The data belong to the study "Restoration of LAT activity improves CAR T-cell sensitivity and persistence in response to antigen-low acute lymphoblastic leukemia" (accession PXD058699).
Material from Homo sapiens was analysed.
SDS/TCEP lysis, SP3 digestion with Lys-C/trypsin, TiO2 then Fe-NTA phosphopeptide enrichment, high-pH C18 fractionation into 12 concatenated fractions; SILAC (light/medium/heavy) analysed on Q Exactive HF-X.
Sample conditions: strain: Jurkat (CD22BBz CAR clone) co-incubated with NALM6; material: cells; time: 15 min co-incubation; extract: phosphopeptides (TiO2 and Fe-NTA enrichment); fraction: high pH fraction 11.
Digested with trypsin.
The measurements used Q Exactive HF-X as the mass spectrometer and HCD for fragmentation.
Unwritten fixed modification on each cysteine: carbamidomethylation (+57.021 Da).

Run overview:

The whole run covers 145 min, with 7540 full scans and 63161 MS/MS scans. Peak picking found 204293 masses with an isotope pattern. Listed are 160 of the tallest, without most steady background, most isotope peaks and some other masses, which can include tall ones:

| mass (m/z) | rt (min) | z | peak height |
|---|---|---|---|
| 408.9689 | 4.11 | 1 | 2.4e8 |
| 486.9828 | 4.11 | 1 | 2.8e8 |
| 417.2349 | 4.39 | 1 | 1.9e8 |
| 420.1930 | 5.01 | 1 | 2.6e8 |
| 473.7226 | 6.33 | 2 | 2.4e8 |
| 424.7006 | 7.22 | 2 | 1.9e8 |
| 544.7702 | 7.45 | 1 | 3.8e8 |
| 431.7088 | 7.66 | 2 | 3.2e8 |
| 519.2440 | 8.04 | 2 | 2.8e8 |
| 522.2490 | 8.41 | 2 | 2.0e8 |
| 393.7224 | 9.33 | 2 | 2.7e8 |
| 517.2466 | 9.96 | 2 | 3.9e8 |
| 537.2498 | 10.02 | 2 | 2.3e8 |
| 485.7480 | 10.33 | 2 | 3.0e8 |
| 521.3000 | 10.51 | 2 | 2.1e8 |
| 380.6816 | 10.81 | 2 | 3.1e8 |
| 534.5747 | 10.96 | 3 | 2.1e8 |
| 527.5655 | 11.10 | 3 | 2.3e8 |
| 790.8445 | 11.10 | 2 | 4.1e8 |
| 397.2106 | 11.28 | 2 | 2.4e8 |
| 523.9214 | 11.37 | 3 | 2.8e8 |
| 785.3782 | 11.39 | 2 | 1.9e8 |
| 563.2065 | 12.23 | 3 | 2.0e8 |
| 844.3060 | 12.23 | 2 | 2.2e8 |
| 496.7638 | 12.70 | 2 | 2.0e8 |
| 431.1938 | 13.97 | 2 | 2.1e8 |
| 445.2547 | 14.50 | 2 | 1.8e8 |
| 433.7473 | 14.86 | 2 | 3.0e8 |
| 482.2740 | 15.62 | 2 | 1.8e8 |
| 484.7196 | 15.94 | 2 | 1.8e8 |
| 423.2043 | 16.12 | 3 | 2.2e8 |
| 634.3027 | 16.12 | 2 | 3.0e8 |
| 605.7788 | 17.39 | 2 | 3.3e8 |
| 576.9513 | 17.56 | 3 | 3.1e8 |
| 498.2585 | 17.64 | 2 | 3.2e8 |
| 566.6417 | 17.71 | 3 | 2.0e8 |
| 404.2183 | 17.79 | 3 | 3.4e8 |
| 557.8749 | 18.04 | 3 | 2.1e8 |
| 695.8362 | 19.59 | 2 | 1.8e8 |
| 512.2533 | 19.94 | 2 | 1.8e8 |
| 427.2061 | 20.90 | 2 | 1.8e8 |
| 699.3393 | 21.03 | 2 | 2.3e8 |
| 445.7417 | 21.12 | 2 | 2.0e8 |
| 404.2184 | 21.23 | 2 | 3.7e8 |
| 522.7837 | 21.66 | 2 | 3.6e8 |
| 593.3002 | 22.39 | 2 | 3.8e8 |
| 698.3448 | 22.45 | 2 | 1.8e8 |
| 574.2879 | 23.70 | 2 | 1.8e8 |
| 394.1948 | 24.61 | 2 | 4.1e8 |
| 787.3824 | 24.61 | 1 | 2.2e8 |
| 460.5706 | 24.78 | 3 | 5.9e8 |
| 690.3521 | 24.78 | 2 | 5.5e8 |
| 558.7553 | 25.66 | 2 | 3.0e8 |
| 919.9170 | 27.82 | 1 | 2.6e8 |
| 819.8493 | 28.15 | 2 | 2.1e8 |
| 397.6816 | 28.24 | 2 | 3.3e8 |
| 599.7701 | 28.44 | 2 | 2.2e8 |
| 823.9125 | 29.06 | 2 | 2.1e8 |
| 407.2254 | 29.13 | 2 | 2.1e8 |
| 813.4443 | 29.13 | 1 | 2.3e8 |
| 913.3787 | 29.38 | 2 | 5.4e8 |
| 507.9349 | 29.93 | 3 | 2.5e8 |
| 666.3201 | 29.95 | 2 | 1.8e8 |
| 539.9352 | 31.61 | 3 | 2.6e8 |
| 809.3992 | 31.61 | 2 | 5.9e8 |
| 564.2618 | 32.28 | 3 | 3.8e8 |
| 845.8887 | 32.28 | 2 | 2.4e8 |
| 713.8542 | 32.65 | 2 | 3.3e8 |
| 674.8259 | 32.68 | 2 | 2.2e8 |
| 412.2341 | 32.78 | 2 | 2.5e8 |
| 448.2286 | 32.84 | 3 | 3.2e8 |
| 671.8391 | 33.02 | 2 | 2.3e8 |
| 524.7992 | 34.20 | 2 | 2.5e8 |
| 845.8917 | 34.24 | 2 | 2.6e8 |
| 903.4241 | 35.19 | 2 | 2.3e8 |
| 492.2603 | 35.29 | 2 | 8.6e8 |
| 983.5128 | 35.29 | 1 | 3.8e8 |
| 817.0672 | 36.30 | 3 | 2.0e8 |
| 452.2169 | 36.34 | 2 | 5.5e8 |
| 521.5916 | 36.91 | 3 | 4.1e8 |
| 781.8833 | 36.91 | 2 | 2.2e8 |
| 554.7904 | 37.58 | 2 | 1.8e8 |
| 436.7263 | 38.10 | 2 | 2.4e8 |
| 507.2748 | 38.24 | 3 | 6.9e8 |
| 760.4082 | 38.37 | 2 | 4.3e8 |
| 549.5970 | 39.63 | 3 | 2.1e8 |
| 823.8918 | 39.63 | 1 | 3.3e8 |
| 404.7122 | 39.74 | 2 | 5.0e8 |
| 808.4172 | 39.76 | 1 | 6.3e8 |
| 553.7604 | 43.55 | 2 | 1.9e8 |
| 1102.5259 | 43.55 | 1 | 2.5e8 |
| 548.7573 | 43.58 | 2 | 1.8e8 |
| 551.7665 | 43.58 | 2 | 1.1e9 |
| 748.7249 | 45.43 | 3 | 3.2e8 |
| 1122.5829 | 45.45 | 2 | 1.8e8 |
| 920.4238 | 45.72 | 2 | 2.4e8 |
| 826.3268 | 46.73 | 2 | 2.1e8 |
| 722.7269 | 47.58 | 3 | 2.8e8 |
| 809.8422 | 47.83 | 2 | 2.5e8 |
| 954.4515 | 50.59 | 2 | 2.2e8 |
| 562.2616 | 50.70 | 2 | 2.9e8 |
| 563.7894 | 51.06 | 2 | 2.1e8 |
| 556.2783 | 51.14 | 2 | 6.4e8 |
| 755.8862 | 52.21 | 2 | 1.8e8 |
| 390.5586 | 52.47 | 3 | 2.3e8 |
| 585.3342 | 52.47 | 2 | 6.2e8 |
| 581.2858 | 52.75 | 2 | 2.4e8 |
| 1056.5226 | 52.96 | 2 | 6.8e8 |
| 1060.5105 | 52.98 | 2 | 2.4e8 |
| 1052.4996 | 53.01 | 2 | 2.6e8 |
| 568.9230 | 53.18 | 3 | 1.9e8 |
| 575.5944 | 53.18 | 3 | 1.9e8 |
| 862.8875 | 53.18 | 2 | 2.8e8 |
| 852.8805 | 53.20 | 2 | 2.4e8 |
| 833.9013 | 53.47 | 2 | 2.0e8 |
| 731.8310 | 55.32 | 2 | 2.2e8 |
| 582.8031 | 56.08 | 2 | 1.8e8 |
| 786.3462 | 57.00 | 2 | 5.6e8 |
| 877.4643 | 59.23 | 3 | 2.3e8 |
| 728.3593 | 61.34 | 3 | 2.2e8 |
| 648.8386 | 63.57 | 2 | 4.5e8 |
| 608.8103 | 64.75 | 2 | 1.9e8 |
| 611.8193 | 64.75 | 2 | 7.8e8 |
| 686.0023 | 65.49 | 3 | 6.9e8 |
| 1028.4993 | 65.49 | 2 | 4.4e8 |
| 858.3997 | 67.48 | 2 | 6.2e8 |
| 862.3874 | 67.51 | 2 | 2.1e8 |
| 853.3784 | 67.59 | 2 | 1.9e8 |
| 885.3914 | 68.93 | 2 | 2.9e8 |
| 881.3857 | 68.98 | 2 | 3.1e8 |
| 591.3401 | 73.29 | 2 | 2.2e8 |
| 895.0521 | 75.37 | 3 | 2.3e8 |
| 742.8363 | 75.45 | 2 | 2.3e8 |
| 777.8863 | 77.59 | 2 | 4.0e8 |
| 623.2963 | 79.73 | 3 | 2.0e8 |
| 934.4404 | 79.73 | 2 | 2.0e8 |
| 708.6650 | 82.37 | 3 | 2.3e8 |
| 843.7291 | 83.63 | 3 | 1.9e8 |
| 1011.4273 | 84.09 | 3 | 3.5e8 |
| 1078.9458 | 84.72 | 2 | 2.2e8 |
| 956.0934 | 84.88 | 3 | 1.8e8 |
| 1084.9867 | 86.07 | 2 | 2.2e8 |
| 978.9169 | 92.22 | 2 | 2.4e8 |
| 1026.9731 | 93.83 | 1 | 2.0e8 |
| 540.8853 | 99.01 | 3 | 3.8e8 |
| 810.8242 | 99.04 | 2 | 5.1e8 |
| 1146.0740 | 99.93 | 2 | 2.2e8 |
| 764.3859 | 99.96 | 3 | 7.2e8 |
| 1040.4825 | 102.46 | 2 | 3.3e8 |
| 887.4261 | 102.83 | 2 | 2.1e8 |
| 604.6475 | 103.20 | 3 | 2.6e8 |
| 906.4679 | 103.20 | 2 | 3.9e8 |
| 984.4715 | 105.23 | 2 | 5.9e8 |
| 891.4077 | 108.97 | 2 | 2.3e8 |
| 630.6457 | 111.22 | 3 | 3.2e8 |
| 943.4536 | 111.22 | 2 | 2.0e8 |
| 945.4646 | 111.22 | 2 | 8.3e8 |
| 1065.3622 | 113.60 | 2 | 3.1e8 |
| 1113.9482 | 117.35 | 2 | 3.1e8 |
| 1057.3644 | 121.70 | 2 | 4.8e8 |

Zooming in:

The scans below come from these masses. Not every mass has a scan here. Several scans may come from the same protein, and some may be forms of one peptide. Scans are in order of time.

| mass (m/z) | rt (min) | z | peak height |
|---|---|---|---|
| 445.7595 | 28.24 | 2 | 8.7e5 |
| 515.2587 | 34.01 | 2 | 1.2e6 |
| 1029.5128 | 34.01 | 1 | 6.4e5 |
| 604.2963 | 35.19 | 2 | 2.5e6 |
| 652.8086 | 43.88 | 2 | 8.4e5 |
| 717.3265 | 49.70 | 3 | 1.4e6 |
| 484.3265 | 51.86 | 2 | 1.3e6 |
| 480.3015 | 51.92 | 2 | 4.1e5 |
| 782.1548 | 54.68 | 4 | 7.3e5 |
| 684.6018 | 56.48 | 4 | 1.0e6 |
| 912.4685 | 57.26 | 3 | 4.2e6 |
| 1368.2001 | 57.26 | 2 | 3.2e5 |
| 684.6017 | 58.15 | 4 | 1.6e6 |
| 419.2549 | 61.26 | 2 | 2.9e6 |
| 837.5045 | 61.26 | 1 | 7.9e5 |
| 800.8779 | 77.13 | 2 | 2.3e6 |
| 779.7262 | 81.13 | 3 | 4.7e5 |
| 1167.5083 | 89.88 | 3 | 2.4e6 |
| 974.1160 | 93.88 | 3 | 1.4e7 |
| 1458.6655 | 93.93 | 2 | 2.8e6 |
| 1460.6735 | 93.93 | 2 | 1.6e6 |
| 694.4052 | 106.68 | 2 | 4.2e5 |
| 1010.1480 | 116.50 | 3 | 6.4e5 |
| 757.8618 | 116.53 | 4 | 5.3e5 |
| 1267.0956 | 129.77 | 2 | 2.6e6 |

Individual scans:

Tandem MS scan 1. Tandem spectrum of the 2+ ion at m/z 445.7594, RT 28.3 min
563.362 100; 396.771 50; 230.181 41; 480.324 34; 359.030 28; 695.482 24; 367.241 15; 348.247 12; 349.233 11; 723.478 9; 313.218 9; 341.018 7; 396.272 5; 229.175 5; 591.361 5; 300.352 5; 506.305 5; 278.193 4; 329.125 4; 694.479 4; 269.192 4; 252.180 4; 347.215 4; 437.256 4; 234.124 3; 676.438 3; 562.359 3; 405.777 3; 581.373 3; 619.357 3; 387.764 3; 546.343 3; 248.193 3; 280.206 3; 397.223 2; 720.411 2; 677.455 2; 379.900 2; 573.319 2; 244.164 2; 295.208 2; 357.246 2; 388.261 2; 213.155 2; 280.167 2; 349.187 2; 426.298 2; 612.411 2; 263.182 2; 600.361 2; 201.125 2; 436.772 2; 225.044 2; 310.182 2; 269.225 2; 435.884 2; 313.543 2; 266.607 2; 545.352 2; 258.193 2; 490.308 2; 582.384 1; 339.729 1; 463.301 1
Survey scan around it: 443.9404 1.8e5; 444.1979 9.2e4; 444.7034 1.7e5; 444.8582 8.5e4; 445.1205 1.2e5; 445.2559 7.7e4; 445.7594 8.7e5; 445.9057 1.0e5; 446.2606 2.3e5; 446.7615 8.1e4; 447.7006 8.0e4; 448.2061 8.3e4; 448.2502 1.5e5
Rank 1: PK(+4)T(ph)ISVR(+6)
Match confidence: confident, 99%
From: Moesin (MSN, P26038)
Peak assignments: 280.206 y(2), 367.241 y(3), 480.324 y(4), 230.181 b(2), 263.182 y(2)-NH3, 349.233 y(3)-H2O, 463.301 y(4)-NH3, 563.362 y(5)-H3PO4, 695.482 y(6)-H3PO4, 348.247 y(6)-H3PO4++, 213.155 b(2)-NH3, 313.218 b(3)-H3PO4, 426.298 b(4)-H3PO4, 612.411 b(6)-H3PO4, 396.771 precursor-H3PO4++, 201.125 internal-IS

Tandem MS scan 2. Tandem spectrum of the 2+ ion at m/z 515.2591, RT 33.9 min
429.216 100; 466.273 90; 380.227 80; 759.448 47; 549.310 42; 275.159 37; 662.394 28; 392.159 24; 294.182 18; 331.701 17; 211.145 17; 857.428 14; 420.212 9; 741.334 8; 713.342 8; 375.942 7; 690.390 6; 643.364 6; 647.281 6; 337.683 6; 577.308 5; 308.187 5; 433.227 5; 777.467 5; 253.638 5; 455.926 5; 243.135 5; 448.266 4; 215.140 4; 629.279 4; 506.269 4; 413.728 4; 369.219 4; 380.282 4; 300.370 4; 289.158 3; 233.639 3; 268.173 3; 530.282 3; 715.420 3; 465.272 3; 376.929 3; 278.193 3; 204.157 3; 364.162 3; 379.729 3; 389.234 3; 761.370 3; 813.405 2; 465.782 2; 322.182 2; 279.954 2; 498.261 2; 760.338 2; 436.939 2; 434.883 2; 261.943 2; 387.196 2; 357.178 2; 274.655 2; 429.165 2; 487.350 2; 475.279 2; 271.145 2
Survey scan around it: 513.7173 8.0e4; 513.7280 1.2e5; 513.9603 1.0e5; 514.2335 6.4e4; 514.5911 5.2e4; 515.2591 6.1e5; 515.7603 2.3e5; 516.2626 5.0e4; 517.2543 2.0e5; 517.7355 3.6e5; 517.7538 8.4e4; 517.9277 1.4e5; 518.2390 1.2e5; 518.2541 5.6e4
Rank 1: TAPLT(ph)PTSR(+6)
Match confidence: confident, 99%
From: Sarcoplasmic/endoplasmic reticulum calcium ATPase 3 (ATP2A3, Q93084)
Peak assignments: 268.173 y(2), 369.219 y(3), 466.273 y(4), 233.639 y(4)++, 647.281 y(5), 857.428 y(7), 429.216 y(7)++, 448.266 y(4)-H2O, 549.310 y(5)-H3PO4, 629.279 y(5)-H2O, 275.159 y(5)-H3PO4++, 662.394 y(6)-H3PO4, 331.701 y(6)-H3PO4++, 759.448 y(7)-H3PO4, 380.227 y(7)-H3PO4++, 420.212 y(7)-H2O++, 211.145 internal-PL, 392.159 internal-PLT(ph)

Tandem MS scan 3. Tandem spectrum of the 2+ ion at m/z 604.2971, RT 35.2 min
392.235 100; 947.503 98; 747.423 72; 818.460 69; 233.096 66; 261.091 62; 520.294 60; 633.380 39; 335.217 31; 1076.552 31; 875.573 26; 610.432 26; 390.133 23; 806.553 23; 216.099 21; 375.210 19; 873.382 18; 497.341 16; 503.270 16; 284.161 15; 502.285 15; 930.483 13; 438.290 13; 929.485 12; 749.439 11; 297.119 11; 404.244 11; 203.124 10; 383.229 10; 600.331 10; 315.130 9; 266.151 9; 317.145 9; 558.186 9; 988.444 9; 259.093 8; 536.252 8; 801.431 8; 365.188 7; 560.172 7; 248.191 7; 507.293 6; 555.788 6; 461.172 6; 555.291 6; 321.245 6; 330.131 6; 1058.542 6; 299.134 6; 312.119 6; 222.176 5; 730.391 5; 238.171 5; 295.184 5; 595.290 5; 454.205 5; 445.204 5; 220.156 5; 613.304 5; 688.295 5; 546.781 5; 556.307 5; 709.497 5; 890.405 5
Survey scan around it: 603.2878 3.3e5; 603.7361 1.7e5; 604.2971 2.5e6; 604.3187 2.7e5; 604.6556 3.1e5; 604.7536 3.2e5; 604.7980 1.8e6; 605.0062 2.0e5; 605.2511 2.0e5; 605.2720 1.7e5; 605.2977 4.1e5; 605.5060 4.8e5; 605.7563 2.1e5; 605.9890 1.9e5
Rank 1: MEEANIQPNR(+6)
Match confidence: confident, 99%
From: Leucine-rich PPR motif-containing protein, mitochondrial (LRPPRC, P42704)
Peak assignments: 295.184 y(2), 392.235 y(3), 520.294 y(4), 633.380 y(5), 747.423 y(6), 818.460 y(7), 947.503 y(8), 1076.552 y(9), 261.091 b(2), 390.133 b(3), 461.172 b(4), 688.295 b(6), 375.210 y(3)-NH3, 502.285 y(4)-H2O, 503.270 y(4)-NH3, 730.391 y(6)-NH3, 801.431 y(7)-NH3, 929.485 y(8)-H2O, 930.483 y(8)-NH3, 1058.542 y(9)-H2O, 558.186 b(5)-NH3, 233.096 a(2), 595.290 precursor-H2O++, 259.093 internal-EE, 297.119 internal-EAN-H2O, 312.119 internal-EEA-H2O, 315.130 internal-EAN, 330.131 internal-EEA

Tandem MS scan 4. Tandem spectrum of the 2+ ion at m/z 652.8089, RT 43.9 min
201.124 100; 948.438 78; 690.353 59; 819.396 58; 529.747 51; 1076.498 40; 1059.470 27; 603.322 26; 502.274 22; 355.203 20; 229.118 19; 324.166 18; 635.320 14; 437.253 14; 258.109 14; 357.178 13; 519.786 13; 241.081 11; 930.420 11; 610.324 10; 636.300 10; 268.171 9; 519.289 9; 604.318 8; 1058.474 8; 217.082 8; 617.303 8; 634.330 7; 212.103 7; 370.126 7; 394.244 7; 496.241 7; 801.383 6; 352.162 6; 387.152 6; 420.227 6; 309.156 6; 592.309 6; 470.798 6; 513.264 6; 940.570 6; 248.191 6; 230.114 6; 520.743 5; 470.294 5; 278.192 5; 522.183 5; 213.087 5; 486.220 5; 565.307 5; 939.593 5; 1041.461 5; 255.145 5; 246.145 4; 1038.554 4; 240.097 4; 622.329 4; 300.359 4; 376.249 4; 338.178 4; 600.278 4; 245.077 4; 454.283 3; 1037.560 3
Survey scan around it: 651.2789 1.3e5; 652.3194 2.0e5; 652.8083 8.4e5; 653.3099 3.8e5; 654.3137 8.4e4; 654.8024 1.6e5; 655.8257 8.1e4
Rank 1: DIQEESTFSSR(+6)
Match confidence: confident, 99%
From: Leucine-rich PPR motif-containing protein, mitochondrial (LRPPRC, P42704)
Peak assignments: 268.171 y(2), 355.203 y(3), 502.274 y(4), 603.322 y(5), 690.353 y(6), 819.396 y(7), 948.438 y(8), 1076.498 y(9), 229.118 b(2), 357.178 b(3), 486.220 b(4), 338.178 y(3)-NH3, 801.383 y(7)-H2O, 930.420 y(8)-H2O, 1059.470 y(9)-NH3, 529.747 y(9)-H2O++, 201.124 a(2), 217.082 internal-ES, 230.114 internal-QE-CO, 240.097 internal-QE-H2O, 258.109 internal-QE, 387.152 internal-QEE

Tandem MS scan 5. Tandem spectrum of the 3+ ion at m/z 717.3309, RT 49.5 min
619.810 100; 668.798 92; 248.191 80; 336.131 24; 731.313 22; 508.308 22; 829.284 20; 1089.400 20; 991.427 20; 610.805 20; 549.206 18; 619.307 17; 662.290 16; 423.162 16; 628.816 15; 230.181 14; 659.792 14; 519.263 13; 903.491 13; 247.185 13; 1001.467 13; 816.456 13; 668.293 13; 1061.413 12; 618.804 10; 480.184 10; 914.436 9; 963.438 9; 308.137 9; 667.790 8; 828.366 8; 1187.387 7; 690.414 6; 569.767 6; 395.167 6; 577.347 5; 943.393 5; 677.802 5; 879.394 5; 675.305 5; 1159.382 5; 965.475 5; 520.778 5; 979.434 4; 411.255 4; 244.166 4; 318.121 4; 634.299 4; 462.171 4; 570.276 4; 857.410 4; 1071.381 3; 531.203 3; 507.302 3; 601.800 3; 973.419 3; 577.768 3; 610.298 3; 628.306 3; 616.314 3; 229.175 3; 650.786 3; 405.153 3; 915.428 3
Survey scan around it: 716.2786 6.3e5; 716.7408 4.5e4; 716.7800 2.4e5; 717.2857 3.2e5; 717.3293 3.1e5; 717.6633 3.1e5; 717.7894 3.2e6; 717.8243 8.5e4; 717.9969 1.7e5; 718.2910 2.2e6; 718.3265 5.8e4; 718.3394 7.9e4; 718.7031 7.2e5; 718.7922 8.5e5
Rank 1: SR(+6)DAT(ph)PPVSPINM(ox)EDQER(+6)
Match confidence: doubtful, 30%
Other possibilities: SR(+6)DATPPVS(ph)PINM(ox)EDQER(+6), doubtful, 20%; S(ph)R(+6)DATPPVSPINM(ox)EDQER(+6), doubtful, 10%; anything else, tentative, 40%
From: Transcription factor JunB (JUNB, P17275), if the peptide is right
Peak assignments, taking the likeliest candidate: 943.393 y(7), 879.394 y(7)-CH4SO, 519.263 b(5)-H3PO4, 616.314 b(6)-H3PO4, 979.434 b(9)-H2O

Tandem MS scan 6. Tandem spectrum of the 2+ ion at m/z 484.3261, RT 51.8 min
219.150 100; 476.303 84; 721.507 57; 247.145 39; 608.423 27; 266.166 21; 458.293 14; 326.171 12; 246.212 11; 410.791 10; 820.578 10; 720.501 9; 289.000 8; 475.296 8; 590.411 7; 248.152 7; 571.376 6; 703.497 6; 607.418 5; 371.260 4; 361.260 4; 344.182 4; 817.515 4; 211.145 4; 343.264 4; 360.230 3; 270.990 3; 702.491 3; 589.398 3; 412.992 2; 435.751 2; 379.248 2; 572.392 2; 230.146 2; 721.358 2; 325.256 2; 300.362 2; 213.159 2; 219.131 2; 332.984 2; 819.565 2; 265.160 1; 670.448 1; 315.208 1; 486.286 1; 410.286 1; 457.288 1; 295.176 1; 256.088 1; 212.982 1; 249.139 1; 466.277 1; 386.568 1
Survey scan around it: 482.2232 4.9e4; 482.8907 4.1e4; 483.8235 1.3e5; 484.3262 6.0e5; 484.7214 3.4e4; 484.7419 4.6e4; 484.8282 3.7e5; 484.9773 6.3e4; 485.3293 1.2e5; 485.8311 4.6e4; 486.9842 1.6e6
Rank 1: FVIK(+4)PIDK(+4)
Match confidence: confident, 99%
From: Moesin (MSN, P26038) (or a close relative)
Peak assignments: 266.166 y(2), 379.248 y(3), 476.303 y(4), 608.423 y(5), 721.507 y(6), 361.260 y(6)++, 820.578 y(7), 410.791 y(7)++, 247.145 b(2), 360.230 b(3), 589.398 b(5), 702.491 b(6), 817.515 b(7), 248.152 y(2)-H2O, 249.139 y(2)-NH3, 458.293 y(4)-H2O, 590.411 y(5)-H2O, 703.497 y(6)-H2O, 219.150 a(2), 211.145 internal-PI, 213.159 internal-VI, 246.212 internal-IK(+4), 326.171 internal-PID, 343.264 internal-IK(+4)P

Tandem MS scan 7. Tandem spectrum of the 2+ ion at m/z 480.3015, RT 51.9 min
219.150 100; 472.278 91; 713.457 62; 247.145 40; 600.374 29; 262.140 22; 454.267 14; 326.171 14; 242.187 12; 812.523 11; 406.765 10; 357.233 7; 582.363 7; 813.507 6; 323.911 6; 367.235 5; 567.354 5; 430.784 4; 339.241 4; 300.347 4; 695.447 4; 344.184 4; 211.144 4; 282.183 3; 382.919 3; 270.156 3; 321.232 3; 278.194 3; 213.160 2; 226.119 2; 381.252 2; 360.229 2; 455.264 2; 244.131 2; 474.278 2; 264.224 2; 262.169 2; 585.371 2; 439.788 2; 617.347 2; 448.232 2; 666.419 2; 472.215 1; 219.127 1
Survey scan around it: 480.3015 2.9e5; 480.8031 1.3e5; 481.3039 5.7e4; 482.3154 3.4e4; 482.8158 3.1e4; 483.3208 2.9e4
Relative to scan 6, this peptide measures about 8.05 Da lighter. The peaks in common include that scan's b(2) and b(3). Shifted by that mass, divided by the ion's charge: that scan's y(5) to 600.374, y(6) to 713.457, y(6)++ to 357.233, y(7) to 812.523, y(7)++ to 406.765.
Rank 1: FVIKPIDK
Match confidence: confident, 99%
From: Moesin (MSN, P26038) (or a close relative)
Peak assignments: 262.140 y(2), 472.278 y(4), 600.374 y(5), 713.457 y(6), 357.233 y(6)++, 812.523 y(7), 406.765 y(7)++, 247.145 b(2), 360.229 b(3), 585.371 b(5), 244.131 y(2)-H2O, 454.267 y(4)-H2O, 582.363 y(5)-H2O, 695.447 y(6)-H2O, 219.150 a(2), 211.144 internal-PI, 213.160 internal-VI, 242.187 internal-IK, 326.171 internal-PID, 339.241 internal-IKP

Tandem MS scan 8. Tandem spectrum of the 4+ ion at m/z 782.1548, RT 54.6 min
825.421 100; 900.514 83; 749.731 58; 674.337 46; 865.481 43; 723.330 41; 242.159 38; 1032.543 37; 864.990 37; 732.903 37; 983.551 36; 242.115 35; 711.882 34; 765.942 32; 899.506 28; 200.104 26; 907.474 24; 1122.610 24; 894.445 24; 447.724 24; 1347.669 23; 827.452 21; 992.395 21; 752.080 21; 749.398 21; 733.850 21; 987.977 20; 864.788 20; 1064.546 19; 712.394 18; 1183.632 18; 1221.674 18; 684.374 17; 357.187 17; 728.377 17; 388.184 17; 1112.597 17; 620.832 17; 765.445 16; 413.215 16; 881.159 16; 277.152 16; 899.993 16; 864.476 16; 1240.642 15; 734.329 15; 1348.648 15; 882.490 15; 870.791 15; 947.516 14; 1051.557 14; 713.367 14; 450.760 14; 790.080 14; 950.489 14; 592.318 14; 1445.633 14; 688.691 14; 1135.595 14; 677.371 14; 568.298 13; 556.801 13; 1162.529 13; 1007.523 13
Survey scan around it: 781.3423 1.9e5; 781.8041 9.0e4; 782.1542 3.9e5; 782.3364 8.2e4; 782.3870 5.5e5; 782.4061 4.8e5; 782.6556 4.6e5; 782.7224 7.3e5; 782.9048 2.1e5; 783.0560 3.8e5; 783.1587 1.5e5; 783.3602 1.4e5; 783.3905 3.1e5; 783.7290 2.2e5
Rank 1: STAQQELDGK(+4)PAS(ph)PTPVIVASHTANK(+4)EEK(+4)
Match confidence: fairly confident, 90%
From: Coatomer subunit beta' (COPB2, P35606)
Peak assignments: 1051.557 y(9), 1122.610 y(10), 1221.674 y(11), 765.942 y(14)++, 864.990 y(16)++, 1032.543 y(19)++, 688.691 y(19)+++, 790.080 y(22)+++, 870.791 y(24)+++, 388.184 b(4), 947.516 y(8)-NH3, 899.506 y(17)-H3PO4++, 983.551 y(19)-H3PO4++, 242.115 b(3)-H2O

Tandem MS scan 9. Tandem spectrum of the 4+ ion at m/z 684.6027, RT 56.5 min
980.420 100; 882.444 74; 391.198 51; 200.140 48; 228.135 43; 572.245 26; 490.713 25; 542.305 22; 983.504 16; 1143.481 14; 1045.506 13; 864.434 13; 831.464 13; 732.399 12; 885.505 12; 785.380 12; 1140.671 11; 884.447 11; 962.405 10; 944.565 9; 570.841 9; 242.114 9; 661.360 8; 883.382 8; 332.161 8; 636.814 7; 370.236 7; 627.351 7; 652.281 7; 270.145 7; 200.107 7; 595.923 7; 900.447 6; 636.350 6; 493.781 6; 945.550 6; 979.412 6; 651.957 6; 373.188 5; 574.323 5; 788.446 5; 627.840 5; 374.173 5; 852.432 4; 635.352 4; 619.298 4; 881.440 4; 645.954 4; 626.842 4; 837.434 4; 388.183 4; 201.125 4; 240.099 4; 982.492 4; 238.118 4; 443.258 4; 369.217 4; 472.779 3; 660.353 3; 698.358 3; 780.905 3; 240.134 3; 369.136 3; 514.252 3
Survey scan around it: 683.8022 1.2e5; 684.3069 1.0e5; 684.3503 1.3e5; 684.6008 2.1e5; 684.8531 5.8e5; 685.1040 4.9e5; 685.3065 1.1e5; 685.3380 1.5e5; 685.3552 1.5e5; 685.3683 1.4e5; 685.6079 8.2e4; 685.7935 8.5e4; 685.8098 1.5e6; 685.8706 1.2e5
Compared with scan 8, this peptide measures about 390.21 Da lighter. The peaks in common include that scan's b(4). Moved by the same mass, divided by the ion's charge: scan 8's y(9) to 661.360 (y(6) here), y(10) to 732.399 (y(7) here), y(11) to 831.464 (y(8) here), y(14)++ to 570.841 (y(11)++ here), y(19)++ to 837.434 (y(16)++ here).
Rank 1: STAQQELDGK(+4)PAS(ph)PTPVIVASHTANK(+4)
Match confidence: tentative, 60%
Other possibilities: STAQQELDGK(+4)PASPT(ph)PVIVASHTANK(+4), doubtful, 30%
From: Coatomer subunit beta' (COPB2, P35606)
Peak assignments, taking the likeliest candidate: 574.323 y(5), 661.360 y(6), 732.399 y(7), 831.464 y(8), 472.779 y(9)++, 1140.671 y(11), 570.841 y(11)++, 837.434 y(16)++, 388.183 b(4), 788.446 y(16)-H3PO4++, 242.114 b(3)-H2O, 1045.506 b(10)-NH3

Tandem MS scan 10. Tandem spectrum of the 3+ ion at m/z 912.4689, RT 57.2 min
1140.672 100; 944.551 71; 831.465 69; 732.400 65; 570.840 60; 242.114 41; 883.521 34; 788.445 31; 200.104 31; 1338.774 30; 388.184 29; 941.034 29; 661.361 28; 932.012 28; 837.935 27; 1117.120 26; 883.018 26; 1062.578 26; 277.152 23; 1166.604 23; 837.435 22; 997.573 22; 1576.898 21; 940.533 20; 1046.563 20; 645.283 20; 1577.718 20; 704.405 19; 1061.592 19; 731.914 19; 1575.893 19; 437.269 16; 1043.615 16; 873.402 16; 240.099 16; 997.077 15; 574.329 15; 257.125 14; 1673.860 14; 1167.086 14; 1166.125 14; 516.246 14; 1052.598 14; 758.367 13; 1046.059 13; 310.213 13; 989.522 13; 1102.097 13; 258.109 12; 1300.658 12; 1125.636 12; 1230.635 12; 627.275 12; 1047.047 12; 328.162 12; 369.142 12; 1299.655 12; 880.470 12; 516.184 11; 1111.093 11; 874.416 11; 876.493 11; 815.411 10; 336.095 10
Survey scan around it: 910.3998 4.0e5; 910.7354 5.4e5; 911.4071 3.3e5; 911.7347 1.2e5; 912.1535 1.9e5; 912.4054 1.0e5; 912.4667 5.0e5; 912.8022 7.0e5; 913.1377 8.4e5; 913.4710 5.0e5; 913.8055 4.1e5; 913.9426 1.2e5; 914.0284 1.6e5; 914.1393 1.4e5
Against scan 8, the neutral mass is about 390.21 Da lighter. Recurring here: scan 8's b(4). Moved by the same mass, divided by the ion's charge: scan 8's y(9) to 661.361 (y(6) here), y(10) to 732.400 (y(7) here), y(11) to 831.465 (y(8) here), y(14)++ to 570.840 (y(11)++ here), y(19)++ to 837.435 (y(16)++ here).
Rank 1: STAQQELDGK(+4)PAS(ph)PTPVIVASHTANK(+4)
Match confidence: confident, 98%
From: Coatomer subunit beta' (COPB2, P35606)
Peak assignments: 437.269 y(4), 574.329 y(5), 661.361 y(6), 732.400 y(7), 831.465 y(8), 944.551 y(9), 1043.615 y(10), 1140.672 y(11), 570.840 y(11)++, 1338.774 y(13), 1673.860 y(16), 837.435 y(16)++, 932.012 y(18)++, 989.522 y(19)++, 1046.059 y(20)++, 388.184 b(4), 516.246 b(5), 645.283 b(6), 758.367 b(7), 873.402 b(8), 1230.635 b(12), 704.405 y(14)-H3PO4++, 1575.893 y(16)-H3PO4, 788.445 y(16)-H3PO4++, 883.018 y(18)-H3PO4++, 940.533 y(19)-H3PO4++, 997.077 y(20)-H3PO4++, 1061.592 y(21)-H3PO4++, 1125.636 y(22)-H3PO4++, 242.114 b(3)-H2O, 627.275 b(6)-H2O, 1299.655 b(13)-H3PO4, 1577.718 b(15)-H2O, 200.104 internal-AQ, 240.099 internal-QE-H2O, 257.125 internal-QQ, 258.109 internal-QE, 310.213 internal-PVI, 328.162 internal-AQQ, 336.095 internal-PAS(ph), 837.935 y(16)++ iso1, 883.521 y(18)-H3PO4++ iso1, 941.034 y(19)-H3PO4++ iso1, 997.573 y(20)-H3PO4++ iso1, 1046.563 y(20)++ iso1, 1300.658 b(13)-H3PO4 iso1, 1576.898 y(16)-H3PO4 iso1

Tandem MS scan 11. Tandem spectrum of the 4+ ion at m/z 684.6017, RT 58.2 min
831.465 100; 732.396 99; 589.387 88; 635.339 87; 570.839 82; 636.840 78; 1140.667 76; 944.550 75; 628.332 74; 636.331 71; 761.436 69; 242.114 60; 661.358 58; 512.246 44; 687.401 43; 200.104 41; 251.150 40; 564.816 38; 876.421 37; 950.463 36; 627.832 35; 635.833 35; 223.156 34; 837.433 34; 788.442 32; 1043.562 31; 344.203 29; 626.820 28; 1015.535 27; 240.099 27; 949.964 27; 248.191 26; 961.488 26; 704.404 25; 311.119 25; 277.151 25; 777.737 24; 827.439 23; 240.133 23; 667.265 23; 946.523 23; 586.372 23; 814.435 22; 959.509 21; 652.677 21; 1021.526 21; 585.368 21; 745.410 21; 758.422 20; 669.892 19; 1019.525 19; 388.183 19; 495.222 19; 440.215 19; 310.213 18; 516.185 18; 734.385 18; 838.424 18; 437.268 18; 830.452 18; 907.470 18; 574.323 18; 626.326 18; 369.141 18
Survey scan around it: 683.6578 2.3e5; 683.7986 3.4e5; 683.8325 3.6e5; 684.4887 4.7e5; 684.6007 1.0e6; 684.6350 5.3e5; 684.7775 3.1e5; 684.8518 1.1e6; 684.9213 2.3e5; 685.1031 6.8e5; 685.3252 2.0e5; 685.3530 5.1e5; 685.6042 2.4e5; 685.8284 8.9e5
The same neutral mass as scan 10, at another charge. Shared peaks include that scan's y(5), y(6), y(7), y(8), y(9), y(11), y(11)++ and y(16)++.
Rank 1: STAQQELDGK(+4)PAS(ph)PTPVIVASHTANK(+4)
Match confidence: fairly confident, 85%
Other possibilities: anything else, doubtful, 15%
From: Coatomer subunit beta' (COPB2, P35606)
Peak assignments: 437.268 y(4), 574.323 y(5), 661.358 y(6), 732.396 y(7), 831.465 y(8), 944.550 y(9), 1140.667 y(11), 570.839 y(11)++, 669.892 y(13)++, 837.433 y(16)++, 388.183 b(4), 814.435 y(8)-NH3, 704.404 y(14)-H3PO4++, 788.442 y(16)-H3PO4++, 242.114 b(3)-H2O, 310.213 internal-PVI

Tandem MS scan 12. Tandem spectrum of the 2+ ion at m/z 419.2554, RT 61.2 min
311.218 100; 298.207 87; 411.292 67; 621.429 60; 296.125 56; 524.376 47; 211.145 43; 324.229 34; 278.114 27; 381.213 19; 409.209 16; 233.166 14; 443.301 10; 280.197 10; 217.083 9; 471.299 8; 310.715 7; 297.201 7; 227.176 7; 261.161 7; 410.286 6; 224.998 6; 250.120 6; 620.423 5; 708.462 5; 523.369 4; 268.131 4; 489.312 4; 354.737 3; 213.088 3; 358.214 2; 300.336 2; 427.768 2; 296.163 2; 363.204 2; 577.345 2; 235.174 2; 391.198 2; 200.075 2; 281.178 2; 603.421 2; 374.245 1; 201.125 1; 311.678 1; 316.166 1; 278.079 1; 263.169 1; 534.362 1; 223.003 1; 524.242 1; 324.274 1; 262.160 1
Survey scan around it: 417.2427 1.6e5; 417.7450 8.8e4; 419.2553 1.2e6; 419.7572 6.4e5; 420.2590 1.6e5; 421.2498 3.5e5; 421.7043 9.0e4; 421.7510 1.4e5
Rank 1: ESPLLFK(+4)
Match confidence: confident, 99%
From: Moesin (MSN, P26038)
Peak assignments: 298.207 y(2), 411.292 y(3), 524.376 y(4), 621.429 y(5), 311.218 y(5)++, 708.462 y(6), 354.737 y(6)++, 217.083 b(2), 280.197 y(2)-H2O, 281.178 y(2)-NH3, 296.125 b(3)-H2O, 409.209 b(4)-H2O, 211.145 internal-PL, 227.176 internal-LL, 233.166 internal-LF-CO, 261.161 internal-LF, 324.229 internal-PLL, 374.245 internal-LLF, 471.299 internal-PLLF

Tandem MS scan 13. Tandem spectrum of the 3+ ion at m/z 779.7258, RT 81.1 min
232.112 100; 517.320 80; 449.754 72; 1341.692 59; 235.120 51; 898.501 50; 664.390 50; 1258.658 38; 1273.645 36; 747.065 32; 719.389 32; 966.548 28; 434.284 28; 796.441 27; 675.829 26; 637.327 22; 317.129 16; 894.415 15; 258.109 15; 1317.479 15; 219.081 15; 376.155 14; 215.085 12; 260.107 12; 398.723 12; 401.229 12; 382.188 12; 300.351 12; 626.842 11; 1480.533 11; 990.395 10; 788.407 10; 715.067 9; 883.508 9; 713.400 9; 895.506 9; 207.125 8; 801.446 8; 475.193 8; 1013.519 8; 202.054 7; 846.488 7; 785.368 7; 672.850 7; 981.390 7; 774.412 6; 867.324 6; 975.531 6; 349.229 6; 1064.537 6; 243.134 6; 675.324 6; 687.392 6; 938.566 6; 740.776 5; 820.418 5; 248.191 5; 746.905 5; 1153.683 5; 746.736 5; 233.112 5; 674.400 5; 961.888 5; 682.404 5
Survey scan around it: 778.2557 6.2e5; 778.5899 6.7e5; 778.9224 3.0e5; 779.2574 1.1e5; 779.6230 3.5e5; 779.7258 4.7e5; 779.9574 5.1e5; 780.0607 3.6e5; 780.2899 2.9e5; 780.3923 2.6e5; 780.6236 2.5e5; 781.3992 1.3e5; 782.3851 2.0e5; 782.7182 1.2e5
Rank 1: T(ph)PR(+6)PELNVAPYDPHFPAPAR(+6)
Match confidence: confident, 99%
From: Zinc finger protein 710 (ZNF710, Q8N1W2)
Peak assignments: 349.229 y(3), 517.320 y(5), 664.390 y(6), 801.446 y(7), 401.229 y(7)++, 898.501 y(8), 449.754 y(8)++, 1013.519 y(9), 1273.645 y(11), 637.327 y(11)++, 672.850 y(12)++, 719.389 y(19)+++, 894.415 b(7), 1064.537 b(9), 682.404 b(6)-H3PO4, 796.441 b(7)-H3PO4, 398.723 b(7)-H3PO4++, 895.506 b(8)-H3PO4, 966.548 b(9)-H3PO4, 1341.692 b(12)-H3PO4, 788.407 b(14)-H3PO4++, 747.065 precursor-H3PO4+++, 207.125 internal-PH-CO, 235.120 internal-PH, 243.134 internal-EL, 382.188 internal-PHF

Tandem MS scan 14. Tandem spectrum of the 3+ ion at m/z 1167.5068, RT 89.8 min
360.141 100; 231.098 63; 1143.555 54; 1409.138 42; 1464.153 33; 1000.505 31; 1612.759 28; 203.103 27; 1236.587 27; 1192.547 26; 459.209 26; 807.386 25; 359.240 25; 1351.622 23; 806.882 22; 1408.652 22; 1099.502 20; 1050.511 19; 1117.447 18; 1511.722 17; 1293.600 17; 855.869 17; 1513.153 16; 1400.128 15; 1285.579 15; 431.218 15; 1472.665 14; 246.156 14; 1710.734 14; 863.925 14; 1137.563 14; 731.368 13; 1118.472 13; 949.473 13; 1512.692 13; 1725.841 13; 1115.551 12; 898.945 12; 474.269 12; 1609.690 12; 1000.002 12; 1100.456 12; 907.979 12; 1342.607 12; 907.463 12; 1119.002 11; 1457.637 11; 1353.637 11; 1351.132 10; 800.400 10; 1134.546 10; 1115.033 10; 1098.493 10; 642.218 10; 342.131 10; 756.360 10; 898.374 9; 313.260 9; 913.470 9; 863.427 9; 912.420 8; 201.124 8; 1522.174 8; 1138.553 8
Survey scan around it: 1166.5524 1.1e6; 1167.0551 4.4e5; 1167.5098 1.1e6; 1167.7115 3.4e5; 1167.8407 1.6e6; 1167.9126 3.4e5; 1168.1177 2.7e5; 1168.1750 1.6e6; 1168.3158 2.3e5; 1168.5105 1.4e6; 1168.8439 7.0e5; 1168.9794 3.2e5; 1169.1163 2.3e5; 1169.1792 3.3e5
Rank 1: TEEVQDDNWGETTTAITGTSEHSIS(ph)QEDIAR
Match confidence: confident, 99%
From: Vang-like protein 1 (VANGL1, Q8TAA9)
Peak assignments: 246.156 y(2), 359.240 y(3), 474.269 y(4), 731.368 y(6), 898.374 y(7), 1098.493 y(9), 1609.690 y(14), 1710.734 y(15), 855.869 y(15)++, 912.420 y(16)++, 1099.502 y(20)++, 1192.547 y(22)++, 1285.579 y(23)++, 1342.607 y(24)++, 1400.128 y(25)++, 1457.637 y(26)++, 231.098 b(2), 360.141 b(3), 459.209 b(4), 1117.447 b(9), 800.400 y(7)-H3PO4, 913.470 y(8)-H3PO4, 1000.505 y(9)-H3PO4, 1137.563 y(10)-H3PO4, 1353.637 y(12)-H3PO4, 1511.722 y(14)-H3PO4, 756.360 y(14)-H3PO4++, 1612.759 y(15)-H3PO4, 806.882 y(15)-H3PO4++, 1725.841 y(16)-H3PO4, 863.427 y(16)-H3PO4++, 898.945 y(17)-H3PO4++, 949.473 y(18)-H3PO4++, 1000.002 y(19)-H3PO4++, 1050.511 y(20)-H3PO4++, 1115.033 y(21)-H3PO4++, 1143.555 y(22)-H3PO4++, 1236.587 y(23)-H3PO4++, 1293.600 y(24)-H3PO4++, 1351.132 y(25)-H3PO4++, 1408.652 y(26)-H3PO4++, 1472.665 y(27)-H3PO4++, 1513.153 y(27)-NH3++, 342.131 b(3)-H2O, 203.103 a(2), 431.218 a(4), 201.124 internal-SI, 807.386 y(15)-H3PO4++ iso1, 863.925 y(16)-H3PO4++ iso1, 1351.622 y(25)-H3PO4++ iso1

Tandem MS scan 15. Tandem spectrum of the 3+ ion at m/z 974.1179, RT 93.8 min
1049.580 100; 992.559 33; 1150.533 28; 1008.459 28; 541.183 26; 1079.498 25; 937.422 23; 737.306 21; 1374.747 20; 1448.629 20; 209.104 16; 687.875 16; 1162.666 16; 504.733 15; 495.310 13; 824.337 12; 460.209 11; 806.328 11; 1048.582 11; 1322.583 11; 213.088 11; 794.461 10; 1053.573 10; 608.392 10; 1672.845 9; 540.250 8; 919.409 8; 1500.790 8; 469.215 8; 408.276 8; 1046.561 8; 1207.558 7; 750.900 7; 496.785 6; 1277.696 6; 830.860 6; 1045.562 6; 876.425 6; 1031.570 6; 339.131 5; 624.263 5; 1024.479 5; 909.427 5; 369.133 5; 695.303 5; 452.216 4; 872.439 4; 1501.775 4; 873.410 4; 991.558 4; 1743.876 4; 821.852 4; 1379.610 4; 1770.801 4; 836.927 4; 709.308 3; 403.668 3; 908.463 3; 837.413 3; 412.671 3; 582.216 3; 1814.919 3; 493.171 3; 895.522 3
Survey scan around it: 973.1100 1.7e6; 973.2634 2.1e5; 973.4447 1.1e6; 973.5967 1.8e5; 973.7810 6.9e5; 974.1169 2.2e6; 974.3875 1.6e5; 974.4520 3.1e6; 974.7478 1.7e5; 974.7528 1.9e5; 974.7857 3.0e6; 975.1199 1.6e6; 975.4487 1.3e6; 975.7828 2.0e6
Rank 1: AHCGDPVSLAAAGDGS(ph)PDIGPTGELSGSLK(+4)
Match confidence: confident, 99%
From: FYVE, RhoGEF and PH domain-containing protein 3 (FGD3, Q5JSP0)
Peak assignments: 408.276 y(4), 495.310 y(5), 608.392 y(6), 794.461 y(8), 992.559 y(10), 496.785 y(10)++, 1049.580 y(11), 1162.666 y(12), 1277.696 y(13), 1374.747 y(14), 687.875 y(14)++, 1770.801 y(18), 209.104 b(2), 369.133 b(3), 541.183 b(5), 737.306 b(7), 824.337 b(8), 412.671 b(8)++, 937.422 b(9), 469.215 b(9)++, 1008.459 b(10), 504.733 b(10)++, 1079.498 b(11), 540.250 b(11)++, 1150.533 b(12), 1207.558 b(13), 1322.583 b(14), 1379.610 b(15), 1031.570 y(11)-H2O, 1500.790 y(16)-H3PO4, 750.900 y(16)-H3PO4++, 1672.845 y(18)-H3PO4, 836.927 y(18)-H3PO4++, 1743.876 y(19)-H3PO4, 872.439 y(19)-H3PO4++, 1814.919 y(20)-H3PO4, 806.328 b(8)-H2O, 403.668 b(8)-H2O++, 919.409 b(9)-H2O, 460.209 b(9)-H2O++, 1448.629 b(16)-H3PO4, 830.860 b(18)-H3PO4++, 709.308 a(7), 909.427 a(9), 213.088 internal-DP, 493.171 internal-S(ph)PDI

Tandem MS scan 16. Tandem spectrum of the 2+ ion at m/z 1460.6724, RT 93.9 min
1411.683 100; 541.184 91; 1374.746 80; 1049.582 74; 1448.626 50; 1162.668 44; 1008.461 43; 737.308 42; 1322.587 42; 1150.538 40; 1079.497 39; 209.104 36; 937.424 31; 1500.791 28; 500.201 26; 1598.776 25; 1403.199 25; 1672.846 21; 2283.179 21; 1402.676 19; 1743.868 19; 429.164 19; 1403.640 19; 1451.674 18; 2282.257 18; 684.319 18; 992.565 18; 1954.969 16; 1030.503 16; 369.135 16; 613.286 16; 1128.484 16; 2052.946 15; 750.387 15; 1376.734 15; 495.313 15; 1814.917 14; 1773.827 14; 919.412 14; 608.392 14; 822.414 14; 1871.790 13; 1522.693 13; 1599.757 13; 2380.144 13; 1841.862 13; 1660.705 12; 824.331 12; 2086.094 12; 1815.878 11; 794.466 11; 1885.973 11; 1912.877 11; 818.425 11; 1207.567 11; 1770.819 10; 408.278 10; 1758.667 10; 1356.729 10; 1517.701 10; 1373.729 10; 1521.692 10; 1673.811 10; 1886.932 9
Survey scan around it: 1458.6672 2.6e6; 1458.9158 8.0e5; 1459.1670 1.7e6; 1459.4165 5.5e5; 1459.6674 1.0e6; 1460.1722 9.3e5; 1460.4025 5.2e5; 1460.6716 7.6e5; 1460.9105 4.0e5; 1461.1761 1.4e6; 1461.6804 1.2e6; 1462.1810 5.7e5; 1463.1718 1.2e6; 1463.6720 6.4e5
Same neutral mass as scan 15, at another charge and at about the same time. The peaks in common include scan 15's y(5), y(6), y(8), y(10), y(11), y(12), y(14) and y(18).
Rank 1: AHCGDPVSLAAAGDGS(ph)PDIGPTGELSGSLK(+4)
Match confidence: confident, 99%
From: FYVE, RhoGEF and PH domain-containing protein 3 (FGD3, Q5JSP0)
Peak assignments: 408.278 y(4), 495.313 y(5), 608.392 y(6), 794.466 y(8), 992.565 y(10), 1049.582 y(11), 1162.668 y(12), 1374.746 y(14), 1598.776 y(16), 1770.819 y(18), 1841.862 y(19), 1912.877 y(20), 2380.144 y(25), 209.104 b(2), 369.135 b(3), 541.184 b(5), 737.308 b(7), 824.331 b(8), 937.424 b(9), 1008.461 b(10), 1079.497 b(11), 1150.538 b(12), 1207.567 b(13), 1322.587 b(14), 1758.667 b(18), 1871.790 b(19), 1356.729 y(14)-H2O, 1500.791 y(16)-H3PO4, 1672.846 y(18)-H3PO4, 1743.868 y(19)-H3PO4, 1814.917 y(20)-H3PO4, 1885.973 y(21)-H3PO4, 2086.094 y(23)-H3PO4, 919.412 b(9)-H2O, 1448.626 b(16)-H3PO4, 1660.705 b(18)-H3PO4, 1411.683 precursor-H3PO4++, 1451.674 precursor-H2O++

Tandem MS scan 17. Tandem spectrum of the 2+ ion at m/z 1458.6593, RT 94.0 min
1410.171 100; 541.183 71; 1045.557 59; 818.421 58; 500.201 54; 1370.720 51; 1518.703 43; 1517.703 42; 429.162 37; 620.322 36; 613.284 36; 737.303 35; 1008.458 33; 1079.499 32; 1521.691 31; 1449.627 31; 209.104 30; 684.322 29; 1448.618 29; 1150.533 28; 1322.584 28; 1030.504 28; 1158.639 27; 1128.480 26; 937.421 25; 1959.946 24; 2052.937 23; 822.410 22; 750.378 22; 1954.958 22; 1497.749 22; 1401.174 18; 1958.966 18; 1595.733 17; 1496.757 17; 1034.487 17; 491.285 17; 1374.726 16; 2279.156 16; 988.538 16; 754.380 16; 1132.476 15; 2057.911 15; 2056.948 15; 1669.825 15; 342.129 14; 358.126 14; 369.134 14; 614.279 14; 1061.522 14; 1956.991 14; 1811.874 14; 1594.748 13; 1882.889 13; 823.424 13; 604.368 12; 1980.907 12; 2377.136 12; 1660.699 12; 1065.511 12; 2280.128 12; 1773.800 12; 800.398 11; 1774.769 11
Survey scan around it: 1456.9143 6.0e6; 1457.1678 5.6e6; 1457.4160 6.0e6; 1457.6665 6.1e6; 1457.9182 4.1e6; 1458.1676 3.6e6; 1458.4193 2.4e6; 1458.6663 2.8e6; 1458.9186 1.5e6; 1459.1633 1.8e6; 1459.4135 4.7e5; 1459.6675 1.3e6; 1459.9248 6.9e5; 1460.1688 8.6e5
Compared with scan 16, this peptide measures about 4.03 Da lighter. Recurring here: that scan's b(3), b(5), b(7), b(9), b(10), b(11), b(12) and b(14). Moved by the same mass: scan 16's y(5) to 491.285, y(6) to 604.368, y(10) to 988.538, y(11) to 1045.557, y(12) to 1158.639.
Rank 1: AHCGDPVSLAAAGDGS(ph)PDIGPTGELSGSLK
Match confidence: confident, 99%
From: FYVE, RhoGEF and PH domain-containing protein 3 (FGD3, Q5JSP0)
Peak assignments: 491.285 y(5), 604.368 y(6), 988.538 y(10), 1045.557 y(11), 1158.639 y(12), 1370.720 y(14), 1594.748 y(16), 209.104 b(2), 369.134 b(3), 541.183 b(5), 737.303 b(7), 937.421 b(9), 1008.458 b(10), 1079.499 b(11), 1150.533 b(12), 1322.584 b(14), 1496.757 y(16)-H3PO4, 1448.618 b(16)-H3PO4, 1660.699 b(18)-H3PO4, 1773.800 b(19)-H3PO4, 1449.627 b(16)-H3PO4 iso1, 1497.749 y(16)-H3PO4 iso1

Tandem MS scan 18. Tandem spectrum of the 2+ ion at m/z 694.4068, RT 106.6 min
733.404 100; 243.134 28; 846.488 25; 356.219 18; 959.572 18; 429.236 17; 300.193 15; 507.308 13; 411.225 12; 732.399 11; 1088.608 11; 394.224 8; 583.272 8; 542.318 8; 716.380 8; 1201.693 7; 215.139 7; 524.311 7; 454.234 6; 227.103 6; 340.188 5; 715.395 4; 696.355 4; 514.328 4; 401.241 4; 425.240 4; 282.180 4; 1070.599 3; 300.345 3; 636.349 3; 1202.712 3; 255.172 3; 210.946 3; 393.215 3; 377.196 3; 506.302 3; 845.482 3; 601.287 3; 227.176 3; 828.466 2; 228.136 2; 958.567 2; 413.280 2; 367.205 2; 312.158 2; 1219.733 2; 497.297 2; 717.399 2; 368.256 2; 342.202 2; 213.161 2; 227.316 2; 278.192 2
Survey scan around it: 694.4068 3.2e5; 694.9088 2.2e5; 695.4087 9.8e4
Rank 1: SVLELIPELNEK(+4)
Match confidence: confident, 99%
From: Leucine-rich PPR motif-containing protein, mitochondrial (LRPPRC, P42704)
Peak assignments: 394.224 y(3), 507.308 y(4), 636.349 y(5), 733.404 y(6), 367.205 y(6)++, 846.488 y(7), 959.572 y(8), 1088.608 y(9), 1201.693 y(10), 300.193 b(3), 429.236 b(4), 542.318 b(5), 377.196 y(3)-NH3, 715.395 y(6)-H2O, 716.380 y(6)-NH3, 1070.599 y(9)-H2O, 282.180 b(3)-H2O, 411.225 b(4)-H2O, 524.311 b(5)-H2O, 401.241 a(4), 514.328 a(5), 213.161 internal-VL, 215.139 internal-LE-CO, 227.103 internal-PE, 227.176 internal-LI, 228.136 internal-LN, 243.134 internal-LE, 340.188 internal-IPE, 342.202 internal-VLE, 356.219 internal-LEL, 583.272 internal-PELNE

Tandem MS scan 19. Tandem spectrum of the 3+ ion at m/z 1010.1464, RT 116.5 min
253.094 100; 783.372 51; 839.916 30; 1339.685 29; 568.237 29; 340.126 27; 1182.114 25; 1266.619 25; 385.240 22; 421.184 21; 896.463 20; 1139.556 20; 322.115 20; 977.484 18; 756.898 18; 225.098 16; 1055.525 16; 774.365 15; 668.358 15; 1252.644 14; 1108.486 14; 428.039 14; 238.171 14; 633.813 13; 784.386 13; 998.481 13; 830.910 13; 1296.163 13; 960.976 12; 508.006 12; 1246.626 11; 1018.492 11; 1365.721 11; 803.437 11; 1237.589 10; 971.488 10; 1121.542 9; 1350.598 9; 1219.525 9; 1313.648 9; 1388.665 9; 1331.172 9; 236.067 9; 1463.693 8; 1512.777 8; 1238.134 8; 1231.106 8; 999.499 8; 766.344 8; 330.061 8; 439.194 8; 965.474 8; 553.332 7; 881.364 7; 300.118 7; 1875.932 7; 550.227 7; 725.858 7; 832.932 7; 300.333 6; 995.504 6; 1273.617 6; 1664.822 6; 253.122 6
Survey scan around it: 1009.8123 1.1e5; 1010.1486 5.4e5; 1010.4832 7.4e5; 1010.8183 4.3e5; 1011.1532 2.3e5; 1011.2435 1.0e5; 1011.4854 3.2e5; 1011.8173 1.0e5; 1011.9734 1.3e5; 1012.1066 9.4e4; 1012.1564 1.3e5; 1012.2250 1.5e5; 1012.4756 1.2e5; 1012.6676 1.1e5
Rank 1: DHSVEPLR(+6)DPNPSDLLENLDDS(ph)VFSK(+4)
Match confidence: confident, 99%
From: Male-specific lethal 1 homolog (MSL1, Q68DK7)
Peak assignments: 238.171 y(2), 385.240 y(3), 766.344 y(6), 881.364 y(7), 1108.486 y(9), 1350.598 y(11), 1463.693 y(12), 1231.106 y(21)++, 1388.665 y(24)++, 253.094 b(2), 340.126 b(3), 439.194 b(4), 568.237 b(5), 1055.525 b(9), 1266.619 b(11), 633.813 b(11)++, 725.858 b(13)++, 783.372 b(14)++, 839.916 b(15)++, 896.463 b(16)++, 960.976 b(17)++, 553.332 y(5)-H3PO4, 668.358 y(6)-H3PO4, 1139.556 y(10)-H3PO4, 1219.525 y(10)-H2O, 1252.644 y(11)-H3PO4, 1365.721 y(12)-H3PO4, 784.386 y(14)-H3PO4++, 1664.822 y(15)-H3PO4, 832.932 y(15)-H3PO4++, 1875.932 y(17)-H3PO4, 1182.114 y(21)-H3PO4++, 1246.626 y(22)-H3PO4++, 1296.163 y(23)-H3PO4++, 1339.685 y(24)-H3PO4++, 322.115 b(3)-H2O, 421.184 b(4)-H2O, 550.227 b(5)-H2O, 774.365 b(14)-H2O++, 830.910 b(15)-H2O++, 1273.617 b(23)-H3PO4++, 225.098 a(2), 977.484 precursor-H3PO4+++, 300.118 internal-PSD

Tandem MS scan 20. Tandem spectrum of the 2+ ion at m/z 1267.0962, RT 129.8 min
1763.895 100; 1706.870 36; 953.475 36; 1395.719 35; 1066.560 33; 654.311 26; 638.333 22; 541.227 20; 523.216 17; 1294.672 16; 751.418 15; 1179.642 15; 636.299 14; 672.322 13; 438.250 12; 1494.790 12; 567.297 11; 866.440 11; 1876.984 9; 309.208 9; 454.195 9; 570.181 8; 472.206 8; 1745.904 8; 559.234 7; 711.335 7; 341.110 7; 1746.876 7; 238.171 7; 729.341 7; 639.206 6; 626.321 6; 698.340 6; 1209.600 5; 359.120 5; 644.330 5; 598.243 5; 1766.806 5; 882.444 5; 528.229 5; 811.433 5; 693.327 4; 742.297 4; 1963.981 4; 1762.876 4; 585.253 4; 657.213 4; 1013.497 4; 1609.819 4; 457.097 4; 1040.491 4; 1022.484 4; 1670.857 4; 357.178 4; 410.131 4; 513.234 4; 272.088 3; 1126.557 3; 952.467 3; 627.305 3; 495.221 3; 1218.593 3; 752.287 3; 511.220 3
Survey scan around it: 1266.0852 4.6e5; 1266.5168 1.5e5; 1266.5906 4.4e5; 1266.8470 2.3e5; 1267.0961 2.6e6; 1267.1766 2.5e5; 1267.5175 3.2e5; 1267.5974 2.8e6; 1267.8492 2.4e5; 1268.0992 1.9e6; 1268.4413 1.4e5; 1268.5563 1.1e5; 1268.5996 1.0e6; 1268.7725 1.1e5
Rank 1: not identified

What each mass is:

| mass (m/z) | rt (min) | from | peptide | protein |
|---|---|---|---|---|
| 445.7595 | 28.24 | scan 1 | PK(+4)T(ph)ISVR(+6) | MSN |
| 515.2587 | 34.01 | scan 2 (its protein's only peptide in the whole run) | TAPLT(ph)PTSR(+6) | ATP2A3 (rests on one peptide) |
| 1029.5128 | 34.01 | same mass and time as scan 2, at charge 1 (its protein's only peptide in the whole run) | TAPLT(ph)PTSR(+6) | ATP2A3 (rests on one peptide) |
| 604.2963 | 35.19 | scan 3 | MEEANIQPNR(+6) | LRPPRC |
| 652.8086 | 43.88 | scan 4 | DIQEESTFSSR(+6) | LRPPRC |
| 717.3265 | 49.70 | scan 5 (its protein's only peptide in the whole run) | SR(+6)DAT(ph)PPVSPINM(ox)EDQER(+6) (only a guess) | JUNB, if the peptide is right (rests on one peptide) |
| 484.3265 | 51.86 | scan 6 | FVIK(+4)PIDK(+4) | MSN (or a close relative) |
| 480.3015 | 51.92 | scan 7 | FVIKPIDK | MSN (or a close relative) |
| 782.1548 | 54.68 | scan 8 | STAQQELDGK(+4)PAS(ph)PTPVIVASHTANK(+4)EEK(+4) | COPB2 |
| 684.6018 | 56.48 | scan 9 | STAQQELDGK(+4)PAS(ph)PTPVIVASHTANK(+4) (site uncertain) | COPB2 |
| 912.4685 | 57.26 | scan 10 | STAQQELDGK(+4)PAS(ph)PTPVIVASHTANK(+4) | COPB2 |
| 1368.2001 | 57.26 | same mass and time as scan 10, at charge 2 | STAQQELDGK(+4)PAS(ph)PTPVIVASHTANK(+4) | COPB2 |
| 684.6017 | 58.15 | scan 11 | STAQQELDGK(+4)PAS(ph)PTPVIVASHTANK(+4) | COPB2 |
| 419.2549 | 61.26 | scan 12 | ESPLLFK(+4) | MSN |
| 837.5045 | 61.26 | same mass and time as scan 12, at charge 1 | ESPLLFK(+4) | MSN |
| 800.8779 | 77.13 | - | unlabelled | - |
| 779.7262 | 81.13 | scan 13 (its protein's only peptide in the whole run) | T(ph)PR(+6)PELNVAPYDPHFPAPAR(+6) | ZNF710 (rests on one peptide) |
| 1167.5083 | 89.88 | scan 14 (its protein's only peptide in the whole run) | TEEVQDDNWGETTTAITGTSEHSIS(ph)QEDIAR | VANGL1 (rests on one peptide) |
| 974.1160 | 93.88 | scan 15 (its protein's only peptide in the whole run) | AHCGDPVSLAAAGDGS(ph)PDIGPTGELSGSLK(+4) | FGD3 (rests on one peptide) |
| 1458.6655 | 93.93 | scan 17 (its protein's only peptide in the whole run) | AHCGDPVSLAAAGDGS(ph)PDIGPTGELSGSLK | FGD3 (rests on one peptide) |
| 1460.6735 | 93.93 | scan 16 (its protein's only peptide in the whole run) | AHCGDPVSLAAAGDGS(ph)PDIGPTGELSGSLK(+4) | FGD3 (rests on one peptide) |
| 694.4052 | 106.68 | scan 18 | SVLELIPELNEK(+4) | LRPPRC |
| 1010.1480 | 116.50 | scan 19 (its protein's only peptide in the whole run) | DHSVEPLR(+6)DPNPSDLLENLDDS(ph)VFSK(+4) | MSL1 (rests on one peptide) |
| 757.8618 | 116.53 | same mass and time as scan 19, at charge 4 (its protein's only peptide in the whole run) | DHSVEPLR(+6)DPNPSDLLENLDDS(ph)VFSK(+4) | MSL1 (rests on one peptide) |
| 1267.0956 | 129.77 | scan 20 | unlabelled | - |

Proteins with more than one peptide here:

- Scans 1, 6, 7 and 12: 3 peptides of Moesin (MSN, P26038). These scans cover residues 2-8, 73-79 and 255-262 of its 577 residues. 1 of the peptides could also come from a close relative.
- Scans 3, 4 and 18: 3 peptides of Leucine-rich PPR motif-containing protein, mitochondrial (LRPPRC, P42704). These scans cover residues 67-77, 188-197 and 1306-1317 of its 1394 residues.
- Scans 8, 9, 10 and 11: 2 peptides of Coatomer subunit beta' (COPB2, P35606). These scans cover residues 847-875 of its 906 residues.